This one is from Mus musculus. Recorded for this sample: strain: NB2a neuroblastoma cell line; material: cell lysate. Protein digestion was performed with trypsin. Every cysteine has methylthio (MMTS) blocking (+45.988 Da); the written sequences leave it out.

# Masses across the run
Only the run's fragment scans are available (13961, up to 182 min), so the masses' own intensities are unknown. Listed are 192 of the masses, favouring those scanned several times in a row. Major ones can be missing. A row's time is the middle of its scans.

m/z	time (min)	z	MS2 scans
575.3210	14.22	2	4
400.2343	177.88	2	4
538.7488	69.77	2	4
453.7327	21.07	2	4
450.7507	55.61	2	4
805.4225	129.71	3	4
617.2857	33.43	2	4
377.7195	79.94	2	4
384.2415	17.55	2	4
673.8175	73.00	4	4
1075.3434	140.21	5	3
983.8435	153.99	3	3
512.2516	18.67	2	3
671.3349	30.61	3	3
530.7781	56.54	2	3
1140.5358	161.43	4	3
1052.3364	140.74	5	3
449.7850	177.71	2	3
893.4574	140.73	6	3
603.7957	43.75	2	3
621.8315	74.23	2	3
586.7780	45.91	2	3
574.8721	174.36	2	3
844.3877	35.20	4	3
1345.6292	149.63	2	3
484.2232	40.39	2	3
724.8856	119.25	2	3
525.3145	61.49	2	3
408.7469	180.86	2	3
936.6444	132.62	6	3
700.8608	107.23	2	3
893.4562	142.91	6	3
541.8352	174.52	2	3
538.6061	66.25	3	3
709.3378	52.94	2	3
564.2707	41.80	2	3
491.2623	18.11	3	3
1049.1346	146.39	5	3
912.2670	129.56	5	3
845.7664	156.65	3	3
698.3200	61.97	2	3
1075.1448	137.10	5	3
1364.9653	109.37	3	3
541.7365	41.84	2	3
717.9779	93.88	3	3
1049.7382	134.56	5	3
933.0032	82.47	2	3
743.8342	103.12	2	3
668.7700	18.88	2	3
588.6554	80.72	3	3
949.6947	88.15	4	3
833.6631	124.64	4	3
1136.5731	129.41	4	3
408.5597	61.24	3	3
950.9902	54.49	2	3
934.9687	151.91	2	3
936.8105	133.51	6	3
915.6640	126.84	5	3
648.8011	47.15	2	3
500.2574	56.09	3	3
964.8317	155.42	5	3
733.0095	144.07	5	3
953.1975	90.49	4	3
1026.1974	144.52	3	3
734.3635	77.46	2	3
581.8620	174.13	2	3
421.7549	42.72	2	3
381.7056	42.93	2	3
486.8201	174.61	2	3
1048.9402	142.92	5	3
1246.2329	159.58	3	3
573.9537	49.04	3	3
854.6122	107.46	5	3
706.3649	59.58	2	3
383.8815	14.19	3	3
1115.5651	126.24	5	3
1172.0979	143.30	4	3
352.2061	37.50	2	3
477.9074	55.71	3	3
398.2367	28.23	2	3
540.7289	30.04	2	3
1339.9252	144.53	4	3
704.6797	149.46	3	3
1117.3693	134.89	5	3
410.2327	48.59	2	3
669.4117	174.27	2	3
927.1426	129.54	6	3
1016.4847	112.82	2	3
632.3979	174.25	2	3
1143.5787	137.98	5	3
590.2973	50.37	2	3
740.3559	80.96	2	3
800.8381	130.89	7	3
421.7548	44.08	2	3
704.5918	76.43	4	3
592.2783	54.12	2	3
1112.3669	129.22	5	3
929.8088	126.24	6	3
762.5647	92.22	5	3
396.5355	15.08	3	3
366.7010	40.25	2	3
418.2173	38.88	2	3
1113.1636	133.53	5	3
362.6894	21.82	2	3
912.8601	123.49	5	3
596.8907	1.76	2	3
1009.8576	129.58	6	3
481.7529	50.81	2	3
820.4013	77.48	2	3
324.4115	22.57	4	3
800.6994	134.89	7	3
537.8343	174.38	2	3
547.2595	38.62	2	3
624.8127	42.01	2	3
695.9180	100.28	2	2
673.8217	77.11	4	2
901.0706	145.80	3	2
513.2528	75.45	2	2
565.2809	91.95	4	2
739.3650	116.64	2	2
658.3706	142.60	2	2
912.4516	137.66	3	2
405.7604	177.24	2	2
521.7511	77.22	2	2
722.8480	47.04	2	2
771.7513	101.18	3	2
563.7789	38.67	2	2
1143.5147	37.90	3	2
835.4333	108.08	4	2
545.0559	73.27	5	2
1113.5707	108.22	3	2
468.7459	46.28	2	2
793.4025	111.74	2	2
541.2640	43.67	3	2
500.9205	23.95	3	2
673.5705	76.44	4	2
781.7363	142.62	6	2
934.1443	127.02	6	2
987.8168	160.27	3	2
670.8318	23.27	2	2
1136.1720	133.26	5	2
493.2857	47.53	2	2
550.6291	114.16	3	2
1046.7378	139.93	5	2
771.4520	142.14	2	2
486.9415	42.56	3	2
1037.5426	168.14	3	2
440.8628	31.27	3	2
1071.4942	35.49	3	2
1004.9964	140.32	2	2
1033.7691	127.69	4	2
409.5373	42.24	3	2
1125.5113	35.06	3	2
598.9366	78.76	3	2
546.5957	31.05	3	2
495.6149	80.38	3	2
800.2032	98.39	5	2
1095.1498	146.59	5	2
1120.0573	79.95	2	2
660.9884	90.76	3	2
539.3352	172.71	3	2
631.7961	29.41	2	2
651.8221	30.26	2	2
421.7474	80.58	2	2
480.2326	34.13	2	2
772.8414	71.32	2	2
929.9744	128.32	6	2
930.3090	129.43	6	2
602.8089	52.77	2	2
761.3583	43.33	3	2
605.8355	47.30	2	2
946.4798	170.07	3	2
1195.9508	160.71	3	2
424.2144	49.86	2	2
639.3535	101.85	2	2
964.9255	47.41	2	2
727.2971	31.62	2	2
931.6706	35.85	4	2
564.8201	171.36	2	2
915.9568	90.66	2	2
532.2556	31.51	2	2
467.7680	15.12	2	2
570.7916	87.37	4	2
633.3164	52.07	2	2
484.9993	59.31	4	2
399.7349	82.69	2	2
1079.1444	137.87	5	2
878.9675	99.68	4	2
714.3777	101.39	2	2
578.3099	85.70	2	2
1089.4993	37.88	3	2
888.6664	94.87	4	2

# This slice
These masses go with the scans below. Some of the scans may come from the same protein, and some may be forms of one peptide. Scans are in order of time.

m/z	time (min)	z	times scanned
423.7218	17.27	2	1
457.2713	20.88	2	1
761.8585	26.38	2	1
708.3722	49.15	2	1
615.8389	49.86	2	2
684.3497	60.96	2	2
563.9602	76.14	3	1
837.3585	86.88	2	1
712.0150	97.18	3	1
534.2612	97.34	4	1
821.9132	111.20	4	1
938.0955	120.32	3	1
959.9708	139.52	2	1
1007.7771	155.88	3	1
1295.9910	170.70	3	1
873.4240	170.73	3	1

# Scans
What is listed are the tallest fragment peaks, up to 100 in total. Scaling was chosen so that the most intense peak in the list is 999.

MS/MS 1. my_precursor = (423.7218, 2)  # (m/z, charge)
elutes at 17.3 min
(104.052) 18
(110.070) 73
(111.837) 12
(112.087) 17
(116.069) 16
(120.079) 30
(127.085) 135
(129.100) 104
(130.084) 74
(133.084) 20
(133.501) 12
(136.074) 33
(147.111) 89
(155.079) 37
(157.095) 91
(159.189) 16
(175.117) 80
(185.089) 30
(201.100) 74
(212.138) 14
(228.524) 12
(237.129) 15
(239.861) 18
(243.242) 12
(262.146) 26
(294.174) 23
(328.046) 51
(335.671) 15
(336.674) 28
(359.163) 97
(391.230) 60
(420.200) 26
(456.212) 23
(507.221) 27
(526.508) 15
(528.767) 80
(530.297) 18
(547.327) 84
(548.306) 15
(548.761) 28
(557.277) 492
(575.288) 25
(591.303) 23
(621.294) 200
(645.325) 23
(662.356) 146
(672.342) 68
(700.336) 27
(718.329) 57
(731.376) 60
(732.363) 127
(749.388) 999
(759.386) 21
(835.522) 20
Interpretation: PSDRPFK - 99%
Source protein: Microtubule-associated protein 1 light chain 3 alpha (Map1lc3a, Q91VR7)
Fragment assignments: 749.388: y6; 662.356: y5; 732.363: y6-NH3; 129.100: y1-H2O; 359.163: internal-SDR; 157.095: a2; 147.111: y1; 547.327: y4; 130.084: y1-NH3; 672.342: a6; 731.376: y6-H2O; 391.230: y3; 120.079: imm F; 185.089: b2; 700.336: b6; 294.174: y2; 645.325: y5-NH3; 456.212: b4; 530.297: y4-NH3; 112.087: imm R-NH3

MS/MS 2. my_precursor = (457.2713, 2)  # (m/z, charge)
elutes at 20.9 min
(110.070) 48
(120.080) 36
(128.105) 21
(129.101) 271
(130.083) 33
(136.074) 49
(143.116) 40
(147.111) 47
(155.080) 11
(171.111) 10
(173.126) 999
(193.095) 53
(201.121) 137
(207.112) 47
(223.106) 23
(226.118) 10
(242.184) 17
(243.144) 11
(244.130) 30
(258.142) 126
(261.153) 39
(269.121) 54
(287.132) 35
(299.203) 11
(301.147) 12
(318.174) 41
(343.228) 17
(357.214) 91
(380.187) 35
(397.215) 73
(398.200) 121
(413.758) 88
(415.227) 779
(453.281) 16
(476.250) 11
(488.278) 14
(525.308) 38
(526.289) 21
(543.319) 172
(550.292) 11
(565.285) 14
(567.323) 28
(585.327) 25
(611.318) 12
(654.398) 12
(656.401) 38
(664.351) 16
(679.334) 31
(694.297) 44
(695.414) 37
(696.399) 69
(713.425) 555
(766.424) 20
Interpretation: SLGLKPGNK - 99%
Source protein: Eukaryotic translation elongation factor 1 epsilon-1 (Eef1e1, Q9D1M4)
Fragment assignments: 173.126: a2; 415.227: y4; 713.425: y7; 129.101: y1-H2O; 543.319: y5; 201.121: b2; 258.142: b3; 398.200: y4-NH3; 357.214: y7²⁺; 413.758: y8²⁺; 397.215: y4-H2O; 696.399: y7-NH3; 269.121: internal-PGN; 147.111: y1; 318.174: y3; 143.116: internal-LG-CO; 261.153: y2; 656.401: y6; 130.083: y1-NH3; 244.130: y2-NH3; 526.289: y5-NH3; 242.184: internal-LK; 301.147: y3-NH3; 243.144: y2-H2O; 155.080: internal-PG; 299.203: internal-GLK; 171.111: internal-LG

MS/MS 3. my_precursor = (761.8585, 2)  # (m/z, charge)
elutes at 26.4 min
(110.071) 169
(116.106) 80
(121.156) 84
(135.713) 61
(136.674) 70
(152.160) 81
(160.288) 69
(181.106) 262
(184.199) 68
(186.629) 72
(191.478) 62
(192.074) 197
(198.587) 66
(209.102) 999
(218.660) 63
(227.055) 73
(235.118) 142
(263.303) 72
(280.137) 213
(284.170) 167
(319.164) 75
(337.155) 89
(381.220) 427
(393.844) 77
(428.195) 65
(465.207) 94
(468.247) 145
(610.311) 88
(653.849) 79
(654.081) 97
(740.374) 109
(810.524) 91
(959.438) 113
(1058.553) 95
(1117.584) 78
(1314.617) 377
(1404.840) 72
Interpretation: AHAGQVTCVAASPHK - 90%
Source protein: Methylosome protein WDR77 (Wdr77, Q99J09)
Fragment assignments: 209.102: b2; 381.220: y3; 1314.617: y13; 181.106: a2; 280.137: b3; 110.071: imm H; 284.170: y2; 468.247: y4; 235.118: internal-PH; 959.438: y9; 337.155: b4

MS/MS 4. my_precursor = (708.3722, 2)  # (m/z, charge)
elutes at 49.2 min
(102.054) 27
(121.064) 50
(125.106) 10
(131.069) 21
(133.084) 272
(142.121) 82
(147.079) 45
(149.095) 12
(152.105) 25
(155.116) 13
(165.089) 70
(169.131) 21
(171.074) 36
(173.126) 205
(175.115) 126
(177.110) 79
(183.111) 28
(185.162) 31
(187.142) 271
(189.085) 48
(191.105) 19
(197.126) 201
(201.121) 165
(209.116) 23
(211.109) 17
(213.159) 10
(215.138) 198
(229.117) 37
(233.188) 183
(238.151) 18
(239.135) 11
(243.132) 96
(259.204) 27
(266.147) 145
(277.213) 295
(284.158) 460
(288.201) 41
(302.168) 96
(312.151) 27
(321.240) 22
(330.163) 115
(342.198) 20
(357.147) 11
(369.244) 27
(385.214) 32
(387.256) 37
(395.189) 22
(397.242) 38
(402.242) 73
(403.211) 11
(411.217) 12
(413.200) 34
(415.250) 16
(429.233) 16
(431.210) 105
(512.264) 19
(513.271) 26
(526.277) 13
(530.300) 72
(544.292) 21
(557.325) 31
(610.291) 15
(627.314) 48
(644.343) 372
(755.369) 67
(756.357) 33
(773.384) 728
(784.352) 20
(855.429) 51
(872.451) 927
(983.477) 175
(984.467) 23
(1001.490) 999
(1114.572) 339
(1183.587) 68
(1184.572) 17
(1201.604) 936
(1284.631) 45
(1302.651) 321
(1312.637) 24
Interpretation: ITSLEVENQNLR - 99%
Source protein: Elongation factor 1-delta (Eef1d, P57776)
Fragment assignments: 1001.490: y8; 1201.604: y10; 872.451: y7; 773.384: y6; 284.158: b3-H2O; 644.343: y5; 1114.572: y9; 1302.651: y11; 187.142: a2; 173.126: internal-SL-CO; 197.126: b2-H2O; 215.138: b2; 983.477: y8-H2O; 201.121: internal-SL; 175.115: y1; 330.163: internal-SLE; 431.210: internal-TSLE; 243.132: internal-LE; 302.168: b3; 402.242: y3; 530.300: y4; 1183.587: y10-H2O; 755.369: y6-H2O; 855.429: y7-NH3; 189.085: internal-TS; 627.314: y5-NH3; 1284.631: y11-H2O; 288.201: y2; 397.242: b4-H2O; 229.117: internal-EV; 387.256: a4; 171.074: internal-TS-H2O; 756.357: y6-NH3; 385.214: y3-NH3; 183.111: internal-SL-H2O; 312.151: internal-SLE-H2O; 102.054: imm E; 513.271: y4-NH3; 984.467: y8-NH3; 544.292: b5; 342.198: internal-LEV; 1184.572: y10-NH3; 429.233: internal-SLEV; 415.250: b4; 526.277: b5-H2O; 357.147: internal-NQN

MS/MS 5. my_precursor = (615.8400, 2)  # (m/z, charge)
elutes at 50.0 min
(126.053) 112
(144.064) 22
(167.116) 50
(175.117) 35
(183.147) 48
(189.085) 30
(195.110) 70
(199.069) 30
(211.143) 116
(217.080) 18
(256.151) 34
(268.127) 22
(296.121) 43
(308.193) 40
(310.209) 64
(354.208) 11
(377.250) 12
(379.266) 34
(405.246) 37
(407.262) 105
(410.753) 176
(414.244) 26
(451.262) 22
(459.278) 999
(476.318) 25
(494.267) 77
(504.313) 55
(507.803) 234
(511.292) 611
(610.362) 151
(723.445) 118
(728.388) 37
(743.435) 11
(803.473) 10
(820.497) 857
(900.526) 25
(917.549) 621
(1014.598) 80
Interpretation: DTPPPLVPPAAR - 99%
Source protein: Methylosome protein WDR77 (Wdr77, Q99J09)
Fragment assignments: 459.278: y9²⁺; 820.497: y8; 917.549: y9; 511.292: y5; 507.803: y10²⁺; 410.753: y8²⁺; 610.362: y6; 723.445: y7; 211.143: internal-PL; 407.262: internal-PPLV; 1014.598: y10; 494.267: y5-NH3; 195.110: internal-PP; 310.209: internal-PLV; 504.313: internal-PPPLV; 167.116: internal-PP-CO; 183.147: internal-PL-CO; 296.121: b3-H2O; 308.193: internal-PPL; 405.246: internal-PPPL; 175.117: y1; 199.069: b2-H2O; 189.085: a2; 414.244: y4; 900.526: y9-NH3; 217.080: b2; 803.473: y8-NH3

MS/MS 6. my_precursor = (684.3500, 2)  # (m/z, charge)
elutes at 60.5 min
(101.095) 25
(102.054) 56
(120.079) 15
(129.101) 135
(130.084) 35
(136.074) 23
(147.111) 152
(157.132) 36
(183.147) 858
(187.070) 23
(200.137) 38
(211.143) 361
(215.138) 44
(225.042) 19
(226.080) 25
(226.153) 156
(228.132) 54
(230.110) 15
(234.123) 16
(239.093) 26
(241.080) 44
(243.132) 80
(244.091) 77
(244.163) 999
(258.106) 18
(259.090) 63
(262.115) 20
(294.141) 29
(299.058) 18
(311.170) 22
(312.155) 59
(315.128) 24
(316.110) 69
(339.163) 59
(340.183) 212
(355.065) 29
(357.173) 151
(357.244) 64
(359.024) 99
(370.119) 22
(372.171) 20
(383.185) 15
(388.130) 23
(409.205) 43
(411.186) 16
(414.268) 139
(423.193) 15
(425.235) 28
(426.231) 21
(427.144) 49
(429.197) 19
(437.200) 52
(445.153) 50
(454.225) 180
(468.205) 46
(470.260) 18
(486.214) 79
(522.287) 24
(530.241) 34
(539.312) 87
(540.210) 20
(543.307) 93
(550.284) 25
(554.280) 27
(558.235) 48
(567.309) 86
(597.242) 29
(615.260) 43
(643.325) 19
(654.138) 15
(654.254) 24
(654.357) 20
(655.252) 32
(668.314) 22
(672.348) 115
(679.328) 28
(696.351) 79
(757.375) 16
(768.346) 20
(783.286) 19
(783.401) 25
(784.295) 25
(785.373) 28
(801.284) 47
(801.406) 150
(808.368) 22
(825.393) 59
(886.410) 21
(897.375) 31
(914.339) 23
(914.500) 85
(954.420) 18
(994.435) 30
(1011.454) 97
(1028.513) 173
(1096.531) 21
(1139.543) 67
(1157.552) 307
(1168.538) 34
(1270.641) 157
Interpretation: PLENLEEEGLPK - 99%
Source protein: 26S proteasome non-ATPase regulatory subunit 6 (Psmd6, Q99JI4)
Fragment assignments: 244.163: y2; 183.147: a2; 211.143: b2; 1157.552: y10; 340.183: b3; 454.225: b4; 1028.513: y9; 1270.641: y11; 226.153: y2-H2O; 147.111: y1; 357.173: internal-LEN; 414.268: y4; 129.101: y1-H2O; 672.348: y6; 1011.454: b9; 543.307: y5; 539.312: a5; 567.309: b5; 243.132: internal-LE; 696.351: b6; 486.214: internal-ENLE; 244.091: internal-EN; 316.110: internal-EEG; 1139.543: y10-H2O; 357.244: y3; 259.090: internal-EE; 339.163: internal-LEN-H2O; 825.393: b7; 102.054: imm E; 228.132: internal-NL; 437.200: b4-NH3; 445.153: internal-EEEG; 241.080: internal-EE-H2O; 215.138: internal-LE-CO; 200.137: internal-NL-CO; 130.084: y1-NH3; 994.435: b9-NH3; 679.328: b6-NH3; 550.284: b5-NH3; 226.080: internal-EN-H2O; 388.130: internal-EEE; 187.070: internal-EG; 808.368: b7-NH3; 370.119: internal-EEE-H2O; 426.231: a4; 372.171: internal-LEE; 429.197: internal-EEGL; 954.420: b8; 470.260: internal-LENL

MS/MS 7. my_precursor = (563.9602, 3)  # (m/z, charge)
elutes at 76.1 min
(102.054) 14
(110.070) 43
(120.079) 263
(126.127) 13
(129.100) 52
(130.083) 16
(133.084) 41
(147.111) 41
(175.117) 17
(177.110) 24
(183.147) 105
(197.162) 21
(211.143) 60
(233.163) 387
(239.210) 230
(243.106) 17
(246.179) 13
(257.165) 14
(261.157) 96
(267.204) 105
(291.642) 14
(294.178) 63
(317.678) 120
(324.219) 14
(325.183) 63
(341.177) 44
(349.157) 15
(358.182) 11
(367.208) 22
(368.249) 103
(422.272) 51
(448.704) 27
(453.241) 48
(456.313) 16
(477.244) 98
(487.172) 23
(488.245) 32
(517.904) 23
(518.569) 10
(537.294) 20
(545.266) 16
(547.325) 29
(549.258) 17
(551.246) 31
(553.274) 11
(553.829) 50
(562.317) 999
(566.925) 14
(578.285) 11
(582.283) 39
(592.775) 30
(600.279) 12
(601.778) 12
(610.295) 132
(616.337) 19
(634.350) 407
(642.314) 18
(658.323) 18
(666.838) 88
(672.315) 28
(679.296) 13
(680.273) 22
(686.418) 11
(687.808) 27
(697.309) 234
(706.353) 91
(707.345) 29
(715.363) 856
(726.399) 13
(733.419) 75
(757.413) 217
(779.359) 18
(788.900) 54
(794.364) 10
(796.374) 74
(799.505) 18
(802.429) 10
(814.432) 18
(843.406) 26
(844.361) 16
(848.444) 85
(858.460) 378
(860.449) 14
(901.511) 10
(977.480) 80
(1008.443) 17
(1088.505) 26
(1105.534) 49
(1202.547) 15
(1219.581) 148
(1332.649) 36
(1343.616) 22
Interpretation: LFPLNQEDVPDKFK - 99%
Source protein: Translation initiation factor eIF2B subunit alpha (Eif2b1, Q99LC8)
Fragment assignments: 715.363: y12²⁺; 634.350: y5; 233.163: a2; 120.079: imm F; 697.309: internal-PLNQED; 1219.581: y10; 610.295: y10²⁺; 317.678: y5²⁺; 183.147: internal-PL-CO; 477.244: y12³⁺; 261.157: b2; 706.353: y12-H2O²⁺; 666.838: y11²⁺; 848.444: y7; 977.480: y8; 733.419: y6; 294.178: y2; 325.183: internal-PLN; 211.143: internal-PL; 788.900: y13²⁺; 129.100: y1-H2O; 422.272: y3; 1105.534: y9; 453.241: internal-PLNQ; 341.177: internal-PDK; 147.111: y1; 582.283: internal-PLNQE; 488.245: internal-PDKF; 1088.505: y9-NH3; 487.172: internal-NQED; 367.208: y6²⁺; 537.294: y4; 616.337: y5-H2O; 658.323: y11-NH3²⁺; 243.106: internal-NQ; 130.083: y1-NH3; 1202.547: y10-NH3; 102.054: imm E; 601.778: y10-NH3²⁺; 553.274: y9²⁺

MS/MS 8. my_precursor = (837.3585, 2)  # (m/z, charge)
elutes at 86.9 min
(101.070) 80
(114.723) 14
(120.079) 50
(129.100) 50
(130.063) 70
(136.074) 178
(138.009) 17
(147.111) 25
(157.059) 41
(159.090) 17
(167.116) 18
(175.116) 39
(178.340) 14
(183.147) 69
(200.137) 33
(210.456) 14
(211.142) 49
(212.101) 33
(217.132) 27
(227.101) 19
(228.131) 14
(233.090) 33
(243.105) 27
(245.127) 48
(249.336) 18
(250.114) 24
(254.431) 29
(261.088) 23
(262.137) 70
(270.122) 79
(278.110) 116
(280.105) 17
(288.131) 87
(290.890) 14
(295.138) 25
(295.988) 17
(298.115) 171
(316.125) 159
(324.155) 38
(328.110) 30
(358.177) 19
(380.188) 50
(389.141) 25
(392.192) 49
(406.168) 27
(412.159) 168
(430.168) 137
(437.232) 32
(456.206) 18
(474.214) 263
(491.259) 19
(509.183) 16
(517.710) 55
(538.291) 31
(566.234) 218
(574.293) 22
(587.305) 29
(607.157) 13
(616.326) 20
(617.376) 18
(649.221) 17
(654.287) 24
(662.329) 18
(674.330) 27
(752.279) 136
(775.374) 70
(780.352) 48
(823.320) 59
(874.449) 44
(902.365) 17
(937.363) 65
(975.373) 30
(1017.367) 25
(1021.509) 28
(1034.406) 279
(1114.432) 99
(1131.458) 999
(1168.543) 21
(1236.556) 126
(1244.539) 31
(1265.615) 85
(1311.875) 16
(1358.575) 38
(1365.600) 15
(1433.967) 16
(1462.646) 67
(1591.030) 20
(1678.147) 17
Interpretation: EWNLPPNAPACMER - 99%
Source protein: Methylosome protein WDR77 (Wdr77, Q99J09)
Fragment assignments: 1131.458: y10; 1034.406: y9; 566.234: y10²⁺; 298.115: b2-H2O; 412.159: y7²⁺; 316.125: b2; 430.168: b3; 752.279: y6; 1114.432: y10-NH3; 288.131: a2; 183.147: internal-LP-CO; 937.363: y8; 823.320: y7; 517.710: y9²⁺; 380.188: internal-PPNA; 211.142: internal-LP; 175.116: y1; 1358.575: y12; 212.101: internal-PN; 200.137: internal-NL-CO; 1244.539: y11; 1017.367: y9-NH3; 261.088: internal-ME; 159.090: imm W; 228.131: internal-NL
Probably mixed in: YNQPFFVTSLPDDK, charge 2, m/z 835.90; its peaks: 147.111: y1; 262.137: y2; 278.110: b2; 406.168: b3; 474.214: y4; 674.330: y6; 775.374: y7; 1021.509: y9

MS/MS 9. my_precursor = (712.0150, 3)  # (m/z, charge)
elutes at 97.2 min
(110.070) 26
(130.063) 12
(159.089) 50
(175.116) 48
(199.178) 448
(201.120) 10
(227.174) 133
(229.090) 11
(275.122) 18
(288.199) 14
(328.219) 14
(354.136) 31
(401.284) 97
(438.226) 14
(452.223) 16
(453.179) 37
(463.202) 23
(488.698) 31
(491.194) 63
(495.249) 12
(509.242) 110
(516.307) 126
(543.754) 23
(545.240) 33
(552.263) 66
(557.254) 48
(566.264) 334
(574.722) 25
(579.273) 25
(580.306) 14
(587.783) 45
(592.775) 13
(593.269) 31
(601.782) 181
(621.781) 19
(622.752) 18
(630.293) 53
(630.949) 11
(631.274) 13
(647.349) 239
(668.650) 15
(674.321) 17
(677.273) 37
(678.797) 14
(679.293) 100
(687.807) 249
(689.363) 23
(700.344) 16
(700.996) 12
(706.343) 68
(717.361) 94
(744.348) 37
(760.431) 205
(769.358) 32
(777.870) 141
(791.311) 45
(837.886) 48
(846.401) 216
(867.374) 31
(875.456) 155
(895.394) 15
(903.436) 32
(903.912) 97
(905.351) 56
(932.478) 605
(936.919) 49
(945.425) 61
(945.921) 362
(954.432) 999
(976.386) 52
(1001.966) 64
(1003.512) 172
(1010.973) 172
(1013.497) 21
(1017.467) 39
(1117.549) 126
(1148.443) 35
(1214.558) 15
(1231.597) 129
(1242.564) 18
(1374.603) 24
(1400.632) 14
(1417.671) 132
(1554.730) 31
Interpretation: LITDHHWNNAGDLMDLIR - 99%
Source protein: Translation initiation factor eIF2B subunit beta (Eif2b2, Q99LD9)
Fragment assignments: 954.432: y16²⁺; 932.478: y8; 199.178: a2; 945.921: y16-NH3²⁺; 566.264: b9²⁺; 687.807: b12²⁺; 647.349: y5; 846.401: y14²⁺; 760.431: y6; 601.782: b10²⁺; 1003.512: y9; 1010.973: y17²⁺; 875.456: y7; 777.870: y13²⁺; 227.174: b2; 1417.671: y12; 1231.597: y11; 516.307: y4; 1117.549: y10; 509.242: b8²⁺; 679.293: b12-NH3²⁺; 903.912: y15²⁺; 401.284: y3; 717.361: b6; 706.343: precursor-NH3³⁺; 1001.966: y17-H2O²⁺; 491.194: internal-TDHH; 945.425: y16-H2O²⁺; 630.293: b11²⁺; 159.089: imm W; 837.886: y14-NH3²⁺; 175.116: y1; 557.254: b9-H2O²⁺; 1017.467: b8; 744.348: b13²⁺; 769.358: y13-NH3²⁺; 903.436: b7; 1554.730: y13; 593.269: b10-NH3²⁺; 867.374: b15²⁺; 354.136: internal-TDH; 110.070: imm H; 1374.603: b12; 689.363: a6; 621.781: b11-NH3²⁺; 1242.564: b11-NH3; 275.122: internal-HH; 674.321: y17³⁺; 452.223: b7²⁺; 700.344: y12-H2O²⁺; 895.394: y15-NH3²⁺; 1214.558: y11-NH3; 288.199: y2; 1400.632: y12-NH3; 678.797: b12-H2O²⁺; 328.219: b3; 438.226: y7²⁺; 580.306: b5; 592.775: b10-H2O²⁺; 229.090: internal-NN

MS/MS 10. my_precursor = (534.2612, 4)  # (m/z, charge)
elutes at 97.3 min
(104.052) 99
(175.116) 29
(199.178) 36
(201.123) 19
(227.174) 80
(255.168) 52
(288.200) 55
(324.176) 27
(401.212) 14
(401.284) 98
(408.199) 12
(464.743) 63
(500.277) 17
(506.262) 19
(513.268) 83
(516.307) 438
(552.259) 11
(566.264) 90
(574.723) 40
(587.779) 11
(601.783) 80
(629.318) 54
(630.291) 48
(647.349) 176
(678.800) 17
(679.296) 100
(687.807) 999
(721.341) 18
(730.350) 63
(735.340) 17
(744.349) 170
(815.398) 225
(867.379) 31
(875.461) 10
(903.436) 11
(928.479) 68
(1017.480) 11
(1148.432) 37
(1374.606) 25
Same neutral mass as scan 9, at another charge and at about the same time. Shared peaks include that scan's b13²⁺, b15²⁺, y1, y2, y3, y4, y5 and y7.
Interpretation: LITDHHWNNAGDLMDLIR - 99%
Source protein: Translation initiation factor eIF2B subunit beta (Eif2b2, Q99LD9)
Fragment assignments: 687.807: b12²⁺; 516.307: y4; 647.349: y5; 744.349: b13²⁺; 679.296: b12-NH3²⁺; 104.052: imm M; 401.284: y3; 566.264: b9²⁺; 227.174: b2; 601.783: b10²⁺; 288.200: y2; 630.291: b11²⁺; 199.178: a2; 867.379: b15²⁺; 175.116: y1; 324.176: y5²⁺; 1374.606: b12; 735.340: b13-H2O²⁺; 678.800: b12-H2O²⁺; 903.436: b7; 1017.480: b8; 875.461: y7

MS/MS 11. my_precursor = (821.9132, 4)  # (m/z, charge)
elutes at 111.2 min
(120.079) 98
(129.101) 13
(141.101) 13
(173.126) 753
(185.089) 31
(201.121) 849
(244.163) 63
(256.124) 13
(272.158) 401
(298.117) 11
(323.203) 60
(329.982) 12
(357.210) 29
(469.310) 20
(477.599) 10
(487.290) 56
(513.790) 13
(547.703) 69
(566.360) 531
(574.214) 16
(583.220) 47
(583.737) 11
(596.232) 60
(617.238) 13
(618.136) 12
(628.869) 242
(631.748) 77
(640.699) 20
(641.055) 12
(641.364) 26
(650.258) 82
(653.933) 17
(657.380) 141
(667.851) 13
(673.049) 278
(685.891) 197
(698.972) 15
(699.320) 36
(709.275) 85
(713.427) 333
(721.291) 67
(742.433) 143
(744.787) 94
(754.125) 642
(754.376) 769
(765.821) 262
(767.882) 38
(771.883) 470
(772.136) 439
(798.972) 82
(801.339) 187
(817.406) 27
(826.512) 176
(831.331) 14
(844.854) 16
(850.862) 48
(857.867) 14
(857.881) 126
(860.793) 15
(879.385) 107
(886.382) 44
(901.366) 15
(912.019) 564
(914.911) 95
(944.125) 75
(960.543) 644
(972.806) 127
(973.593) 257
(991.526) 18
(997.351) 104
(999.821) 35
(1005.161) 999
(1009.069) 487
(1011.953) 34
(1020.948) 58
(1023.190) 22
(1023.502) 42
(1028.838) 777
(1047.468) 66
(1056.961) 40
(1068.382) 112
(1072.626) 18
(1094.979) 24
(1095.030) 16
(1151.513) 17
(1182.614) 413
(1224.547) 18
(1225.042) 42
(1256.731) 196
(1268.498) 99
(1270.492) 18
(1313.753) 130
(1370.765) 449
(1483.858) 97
Interpretation: TVAPSTCSKPTCPPPELLGGPSVFIFPPKPK - 99%
Fragment assignments: 1005.161: y28³⁺; 201.121: b2; 1028.838: y29³⁺; 754.376: y28⁴⁺ M+1; 173.126: a2; 960.543: y18²⁺; 754.125: y28⁴⁺; 912.019: y17²⁺; 566.360: y5; 1009.069: y19²⁺; 771.883: y29⁴⁺; 1370.765: y13; 772.136: y29⁴⁺ M+1; 1182.614: y22²⁺; 272.158: b3; 713.427: y6; 673.049: y19³⁺; 973.593: y8; 628.869: y11²⁺; 685.891: y13²⁺; 1256.731: y11; 826.512: y7; 742.433: y14²⁺; 657.380: y12²⁺; 1313.753: y12; 972.806: y27³⁺; 1268.498: b12; 120.079: imm F; 1483.858: y14; 650.258: internal-PSTCSK; 798.972: y15²⁺; 244.163: y2; 323.203: internal-PPK; 487.290: y8²⁺; 185.089: internal-PS; 817.406: precursor-H2O⁴⁺; 640.699: y18³⁺; 469.310: y4; 1072.626: y9; 844.854: b16²⁺; 256.124: internal-APS; 129.101: y1-H2O

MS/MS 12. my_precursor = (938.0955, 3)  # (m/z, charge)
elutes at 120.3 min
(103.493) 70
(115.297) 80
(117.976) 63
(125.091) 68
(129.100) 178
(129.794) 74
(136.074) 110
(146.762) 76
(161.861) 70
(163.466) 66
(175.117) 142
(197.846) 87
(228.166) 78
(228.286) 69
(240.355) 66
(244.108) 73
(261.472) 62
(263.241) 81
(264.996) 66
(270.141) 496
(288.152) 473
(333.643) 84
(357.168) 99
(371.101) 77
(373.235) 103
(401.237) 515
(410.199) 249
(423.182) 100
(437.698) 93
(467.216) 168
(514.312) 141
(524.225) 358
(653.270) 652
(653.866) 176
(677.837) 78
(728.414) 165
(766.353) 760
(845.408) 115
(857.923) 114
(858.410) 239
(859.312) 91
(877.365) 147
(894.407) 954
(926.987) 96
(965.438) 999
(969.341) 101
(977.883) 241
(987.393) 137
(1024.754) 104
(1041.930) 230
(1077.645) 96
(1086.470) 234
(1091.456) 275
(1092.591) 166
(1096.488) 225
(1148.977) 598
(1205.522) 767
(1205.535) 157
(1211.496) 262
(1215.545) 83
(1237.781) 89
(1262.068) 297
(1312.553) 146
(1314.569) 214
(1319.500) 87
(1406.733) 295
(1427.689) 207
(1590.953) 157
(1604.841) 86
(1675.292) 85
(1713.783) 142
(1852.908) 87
Interpretation: SSILLDVKPWDDETDMAQLETCVR via the M+2 peak - 99%
Source protein: Elongation factor 1-delta (Eef1d, P57776)
Fragment assignments: 965.438: y8; 894.407: y7; 766.353: y6; 653.270: y5; 1148.977: y19²⁺; 401.237: b4; 270.141: b3-H2O; 288.152: b3; 524.225: y4; 1262.068: y21²⁺; 1091.456: y18²⁺; 1211.496: y10; 977.883: y16²⁺; 1041.930: y17²⁺; 1096.488: y9; 728.414: b7; 1205.535: y20²⁺; 877.365: y7-NH3; 1312.553: y11; 175.117: y1; 514.312: b5; 857.923: b15²⁺; 423.182: y3; 228.166: internal-VK

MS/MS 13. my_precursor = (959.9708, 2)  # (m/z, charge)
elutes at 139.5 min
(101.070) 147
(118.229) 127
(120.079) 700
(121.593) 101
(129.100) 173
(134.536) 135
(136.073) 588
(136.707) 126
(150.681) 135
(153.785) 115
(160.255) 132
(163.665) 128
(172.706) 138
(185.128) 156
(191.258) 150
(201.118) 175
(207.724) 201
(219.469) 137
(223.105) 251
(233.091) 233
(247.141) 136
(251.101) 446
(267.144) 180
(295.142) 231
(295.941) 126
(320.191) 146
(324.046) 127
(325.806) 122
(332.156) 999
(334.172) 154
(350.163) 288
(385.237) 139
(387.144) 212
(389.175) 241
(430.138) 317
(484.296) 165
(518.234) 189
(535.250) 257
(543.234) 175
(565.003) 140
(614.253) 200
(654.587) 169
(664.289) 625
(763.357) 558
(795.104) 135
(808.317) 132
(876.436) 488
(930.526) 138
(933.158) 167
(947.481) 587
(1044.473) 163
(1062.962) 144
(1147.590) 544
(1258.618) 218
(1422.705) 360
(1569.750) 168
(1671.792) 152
Interpretation: YSVFFQSLAIVEQEMK - 99%
Source protein: 26S proteasome non-ATPase regulatory subunit 6 (Psmd6, Q99JI4)
Fragment assignments: 332.156: b3-H2O; 120.079: imm F; 664.289: y5; 136.073: imm Y; 947.481: y8; 763.357: y6; 1147.590: y10; 876.436: y7; 251.101: b2; 1422.705: y12; 350.163: b3; 535.250: y4; 223.105: a2; 389.175: y3-H2O; 233.091: b2-H2O; 295.142: internal-FF; 1258.618: y11-NH3; 387.144: internal-EQE; 518.234: y4-NH3; 267.144: internal-FF-CO; 129.100: y1-H2O; 1569.750: y13; 185.128: internal-LA; 334.172: internal-SVF; 101.070: imm Q; 385.237: internal-SLAI; 247.141: internal-VF

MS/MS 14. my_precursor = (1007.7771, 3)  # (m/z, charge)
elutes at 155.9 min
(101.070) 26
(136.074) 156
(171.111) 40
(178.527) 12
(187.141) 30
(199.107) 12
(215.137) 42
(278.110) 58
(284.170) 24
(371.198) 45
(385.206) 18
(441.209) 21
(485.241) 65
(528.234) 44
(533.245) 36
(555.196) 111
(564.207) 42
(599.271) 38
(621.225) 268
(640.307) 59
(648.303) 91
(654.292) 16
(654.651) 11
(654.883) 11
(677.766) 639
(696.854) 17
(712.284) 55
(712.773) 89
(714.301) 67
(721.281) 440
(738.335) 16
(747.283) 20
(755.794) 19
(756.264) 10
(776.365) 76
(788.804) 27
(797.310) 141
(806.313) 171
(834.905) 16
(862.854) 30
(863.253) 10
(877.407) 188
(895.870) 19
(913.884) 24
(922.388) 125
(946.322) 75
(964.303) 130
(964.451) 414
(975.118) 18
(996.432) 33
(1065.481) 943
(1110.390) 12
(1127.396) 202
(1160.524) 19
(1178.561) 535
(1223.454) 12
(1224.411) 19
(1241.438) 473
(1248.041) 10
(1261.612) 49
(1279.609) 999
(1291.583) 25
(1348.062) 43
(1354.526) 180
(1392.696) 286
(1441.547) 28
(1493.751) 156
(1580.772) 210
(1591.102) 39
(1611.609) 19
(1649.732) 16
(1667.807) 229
Interpretation: TPQNSADCTYNLSSTLTLTSTQYNSHK - 85%; or PTQNSADCTYNLSSTLTLTSTQYNSHK - 10%
Fragment assignments for the leading candidate: 1279.609: y11; 1065.481: y9; 1178.561: y10; 1241.438: b11; 964.451: y8; 1392.696: y12; 1667.807: y15; 1580.772: y14; 1127.396: b10; 877.407: y7; 1354.526: b12; 136.074: imm Y; 1493.751: y13; 648.303: y5; 776.365: y6; 946.322: b9-H2O; 714.301: b7; 485.241: y4; 640.307: y11²⁺; 278.110: internal-YN; 1261.612: y11-H2O; 371.198: y3; 528.234: b5; 1348.062: y24²⁺; 215.137: internal-TL; 171.111: a2; 599.271: b6; 533.245: y9²⁺; 187.141: internal-TL-CO; 1441.547: b13; 101.070: imm Q; 284.170: y2; 441.209: b4; 1611.609: b15-H2O; 1224.411: b11-NH3; 696.854: y12²⁺; 1223.454: b11-H2O; 1110.390: b10-NH3; 199.107: b2

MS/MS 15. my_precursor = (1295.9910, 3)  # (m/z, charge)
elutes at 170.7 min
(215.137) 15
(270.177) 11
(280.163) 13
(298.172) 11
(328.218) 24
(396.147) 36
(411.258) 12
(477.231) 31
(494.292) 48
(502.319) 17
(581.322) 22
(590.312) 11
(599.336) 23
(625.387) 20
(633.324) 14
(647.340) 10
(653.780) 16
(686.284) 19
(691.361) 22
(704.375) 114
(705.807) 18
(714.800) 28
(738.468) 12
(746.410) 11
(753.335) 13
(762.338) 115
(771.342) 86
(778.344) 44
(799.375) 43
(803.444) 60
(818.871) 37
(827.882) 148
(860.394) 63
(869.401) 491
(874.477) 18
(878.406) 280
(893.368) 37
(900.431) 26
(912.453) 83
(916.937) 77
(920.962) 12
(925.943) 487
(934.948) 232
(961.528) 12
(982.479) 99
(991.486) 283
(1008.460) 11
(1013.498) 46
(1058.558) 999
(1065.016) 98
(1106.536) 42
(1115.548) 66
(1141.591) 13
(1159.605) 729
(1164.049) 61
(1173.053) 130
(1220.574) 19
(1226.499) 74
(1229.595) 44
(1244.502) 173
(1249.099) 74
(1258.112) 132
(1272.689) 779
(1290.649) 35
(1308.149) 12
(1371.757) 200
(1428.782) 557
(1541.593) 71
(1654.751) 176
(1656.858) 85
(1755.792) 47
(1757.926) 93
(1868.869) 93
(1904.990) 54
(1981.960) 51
Interpretation: EEHPWVDYTSPSLITLLFTDLGVLTPSAVSDELIK - 99%
Source protein: Translation initiation factor eIF2B subunit alpha (Eif2b1, Q99LC8)
Fragment assignments: 1058.558: y10; 1272.689: y12; 1159.605: y11; 1428.782: y14; 869.401: b15-H2O²⁺; 925.943: b16-H2O²⁺; 991.486: b17²⁺; 878.406: b15²⁺; 934.948: b16²⁺; 1371.757: y13; 1654.751: b14; 1244.502: b10; 827.882: b14²⁺; 1258.112: b22²⁺; 1173.053: b20²⁺; 762.338: b13-H2O²⁺; 704.375: y6; 982.479: b17-H2O²⁺; 1065.016: b18²⁺; 1868.869: b16; 1757.926: y17; 771.342: b13²⁺; 1226.499: b10-H2O; 1249.099: b22-H2O²⁺; 1115.548: b19²⁺; 1164.049: b20-H2O²⁺; 803.444: y7; 1904.990: y18; 1981.960: b17; 1755.792: b15; 1229.595: b21²⁺; 778.344: b6; 1106.536: b19-H2O²⁺; 893.368: b7; 818.871: b14-H2O²⁺; 396.147: b3; 477.231: internal-LFTD; 714.800: b12²⁺; 328.218: internal-LIT; 599.336: y5-H2O; 625.387: internal-PSLITL; 1220.574: b21-H2O²⁺; 874.477: y8; 502.319: y4; 215.137: internal-IT; 280.163: internal-PSL-H2O; 1141.591: y11-H2O; 411.258: internal-PSLI; 270.177: internal-LGV; 298.172: internal-PSL

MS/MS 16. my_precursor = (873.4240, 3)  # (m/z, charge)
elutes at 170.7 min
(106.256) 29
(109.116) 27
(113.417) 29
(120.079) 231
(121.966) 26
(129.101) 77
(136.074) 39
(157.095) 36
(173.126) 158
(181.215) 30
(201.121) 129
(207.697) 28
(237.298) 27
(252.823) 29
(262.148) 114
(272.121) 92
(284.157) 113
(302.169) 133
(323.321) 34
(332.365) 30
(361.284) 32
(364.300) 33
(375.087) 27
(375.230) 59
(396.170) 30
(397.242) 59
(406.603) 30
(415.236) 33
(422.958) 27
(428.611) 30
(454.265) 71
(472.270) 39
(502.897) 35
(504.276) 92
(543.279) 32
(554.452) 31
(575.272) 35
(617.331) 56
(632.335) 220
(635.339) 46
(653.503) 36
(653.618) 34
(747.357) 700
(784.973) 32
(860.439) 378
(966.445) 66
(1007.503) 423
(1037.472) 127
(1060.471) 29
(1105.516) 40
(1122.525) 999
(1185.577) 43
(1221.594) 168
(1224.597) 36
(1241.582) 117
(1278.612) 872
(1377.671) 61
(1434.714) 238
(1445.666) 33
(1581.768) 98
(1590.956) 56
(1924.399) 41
Interpretation: SLTLGYMAEAFGVGVDFIDQELSR - 99%
Source protein: 26S proteasome non-ATPase regulatory subunit 6 (Psmd6, Q99JI4)
Fragment assignments: 1122.525: y9; 1278.612: y11; 747.357: y6; 1007.503: y8; 860.439: y7; 1434.714: y13; 120.079: imm F; 632.335: y5; 1221.594: y10; 173.126: a2; 302.169: b3; 201.121: b2; 1037.472: b10; 1241.582: b12; 262.148: y2; 284.157: b3-H2O; 1581.768: y14; 272.121: internal-AEA; 504.276: y4; 129.101: internal-GV-CO; 454.265: b5-H2O; 966.445: b9; 1377.671: y12; 397.242: b4-H2O; 375.230: y3; 617.331: b6-H2O; 635.339: b6; 1105.516: y9-NH3; 136.074: imm Y; 472.270: b5; 157.095: internal-GV

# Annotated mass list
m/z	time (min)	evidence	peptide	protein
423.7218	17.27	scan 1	PSDRPFK	Map1lc3a
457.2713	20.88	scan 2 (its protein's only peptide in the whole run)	SLGLKPGNK	Eef1e1 (rests on one peptide)
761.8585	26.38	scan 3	AHAGQVTCVAASPHK	Wdr77
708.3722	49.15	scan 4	ITSLEVENQNLR	Eef1d
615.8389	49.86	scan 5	DTPPPLVPPAAR	Wdr77
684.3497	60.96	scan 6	PLENLEEEGLPK	Psmd6
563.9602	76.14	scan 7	LFPLNQEDVPDKFK	Eif2b1
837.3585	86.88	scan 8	EWNLPPNAPACMER	Wdr77
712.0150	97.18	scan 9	LITDHHWNNAGDLMDLIR	Eif2b2
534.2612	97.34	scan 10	LITDHHWNNAGDLMDLIR	Eif2b2
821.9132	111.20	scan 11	TVAPSTCSKPTCPPPELLGGPSVFIFPPKPK	-
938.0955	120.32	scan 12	SSILLDVKPWDDETDMAQLETCVR via the M+2 peak	Eef1d
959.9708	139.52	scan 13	YSVFFQSLAIVEQEMK	Psmd6
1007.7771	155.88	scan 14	TPQNSADCTYNLSSTLTLTSTQYNSHK	-
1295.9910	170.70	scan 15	EEHPWVDYTSPSLITLLFTDLGVLTPSAVSDELIK	Eif2b1
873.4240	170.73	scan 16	SLTLGYMAEAFGVGVDFIDQELSR	Psmd6

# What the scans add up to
- Scans 3, 5 and 8: 3 peptides of Methylosome protein WDR77 (Wdr77, Q99J09). These scans cover residues 4-29 and 165-179 of its 342 residues.
- Scans 4 and 12: 2 peptides of Elongation factor 1-delta (Eef1d, P57776). These scans cover residues 84-95 and 196-219 of its 281 residues.
- Scans 6, 13 and 16: 3 peptides of 26S proteasome non-ATPase regulatory subunit 6 (Psmd6, Q99JI4). These scans cover residues 2-13, 268-283 and 313-336 of its 389 residues.
- Scans 7 and 15: 2 peptides of Translation initiation factor eIF2B subunit alpha (Eif2b1, Q99LC8). These scans cover residues 238-251 and 268-302 of its 305 residues.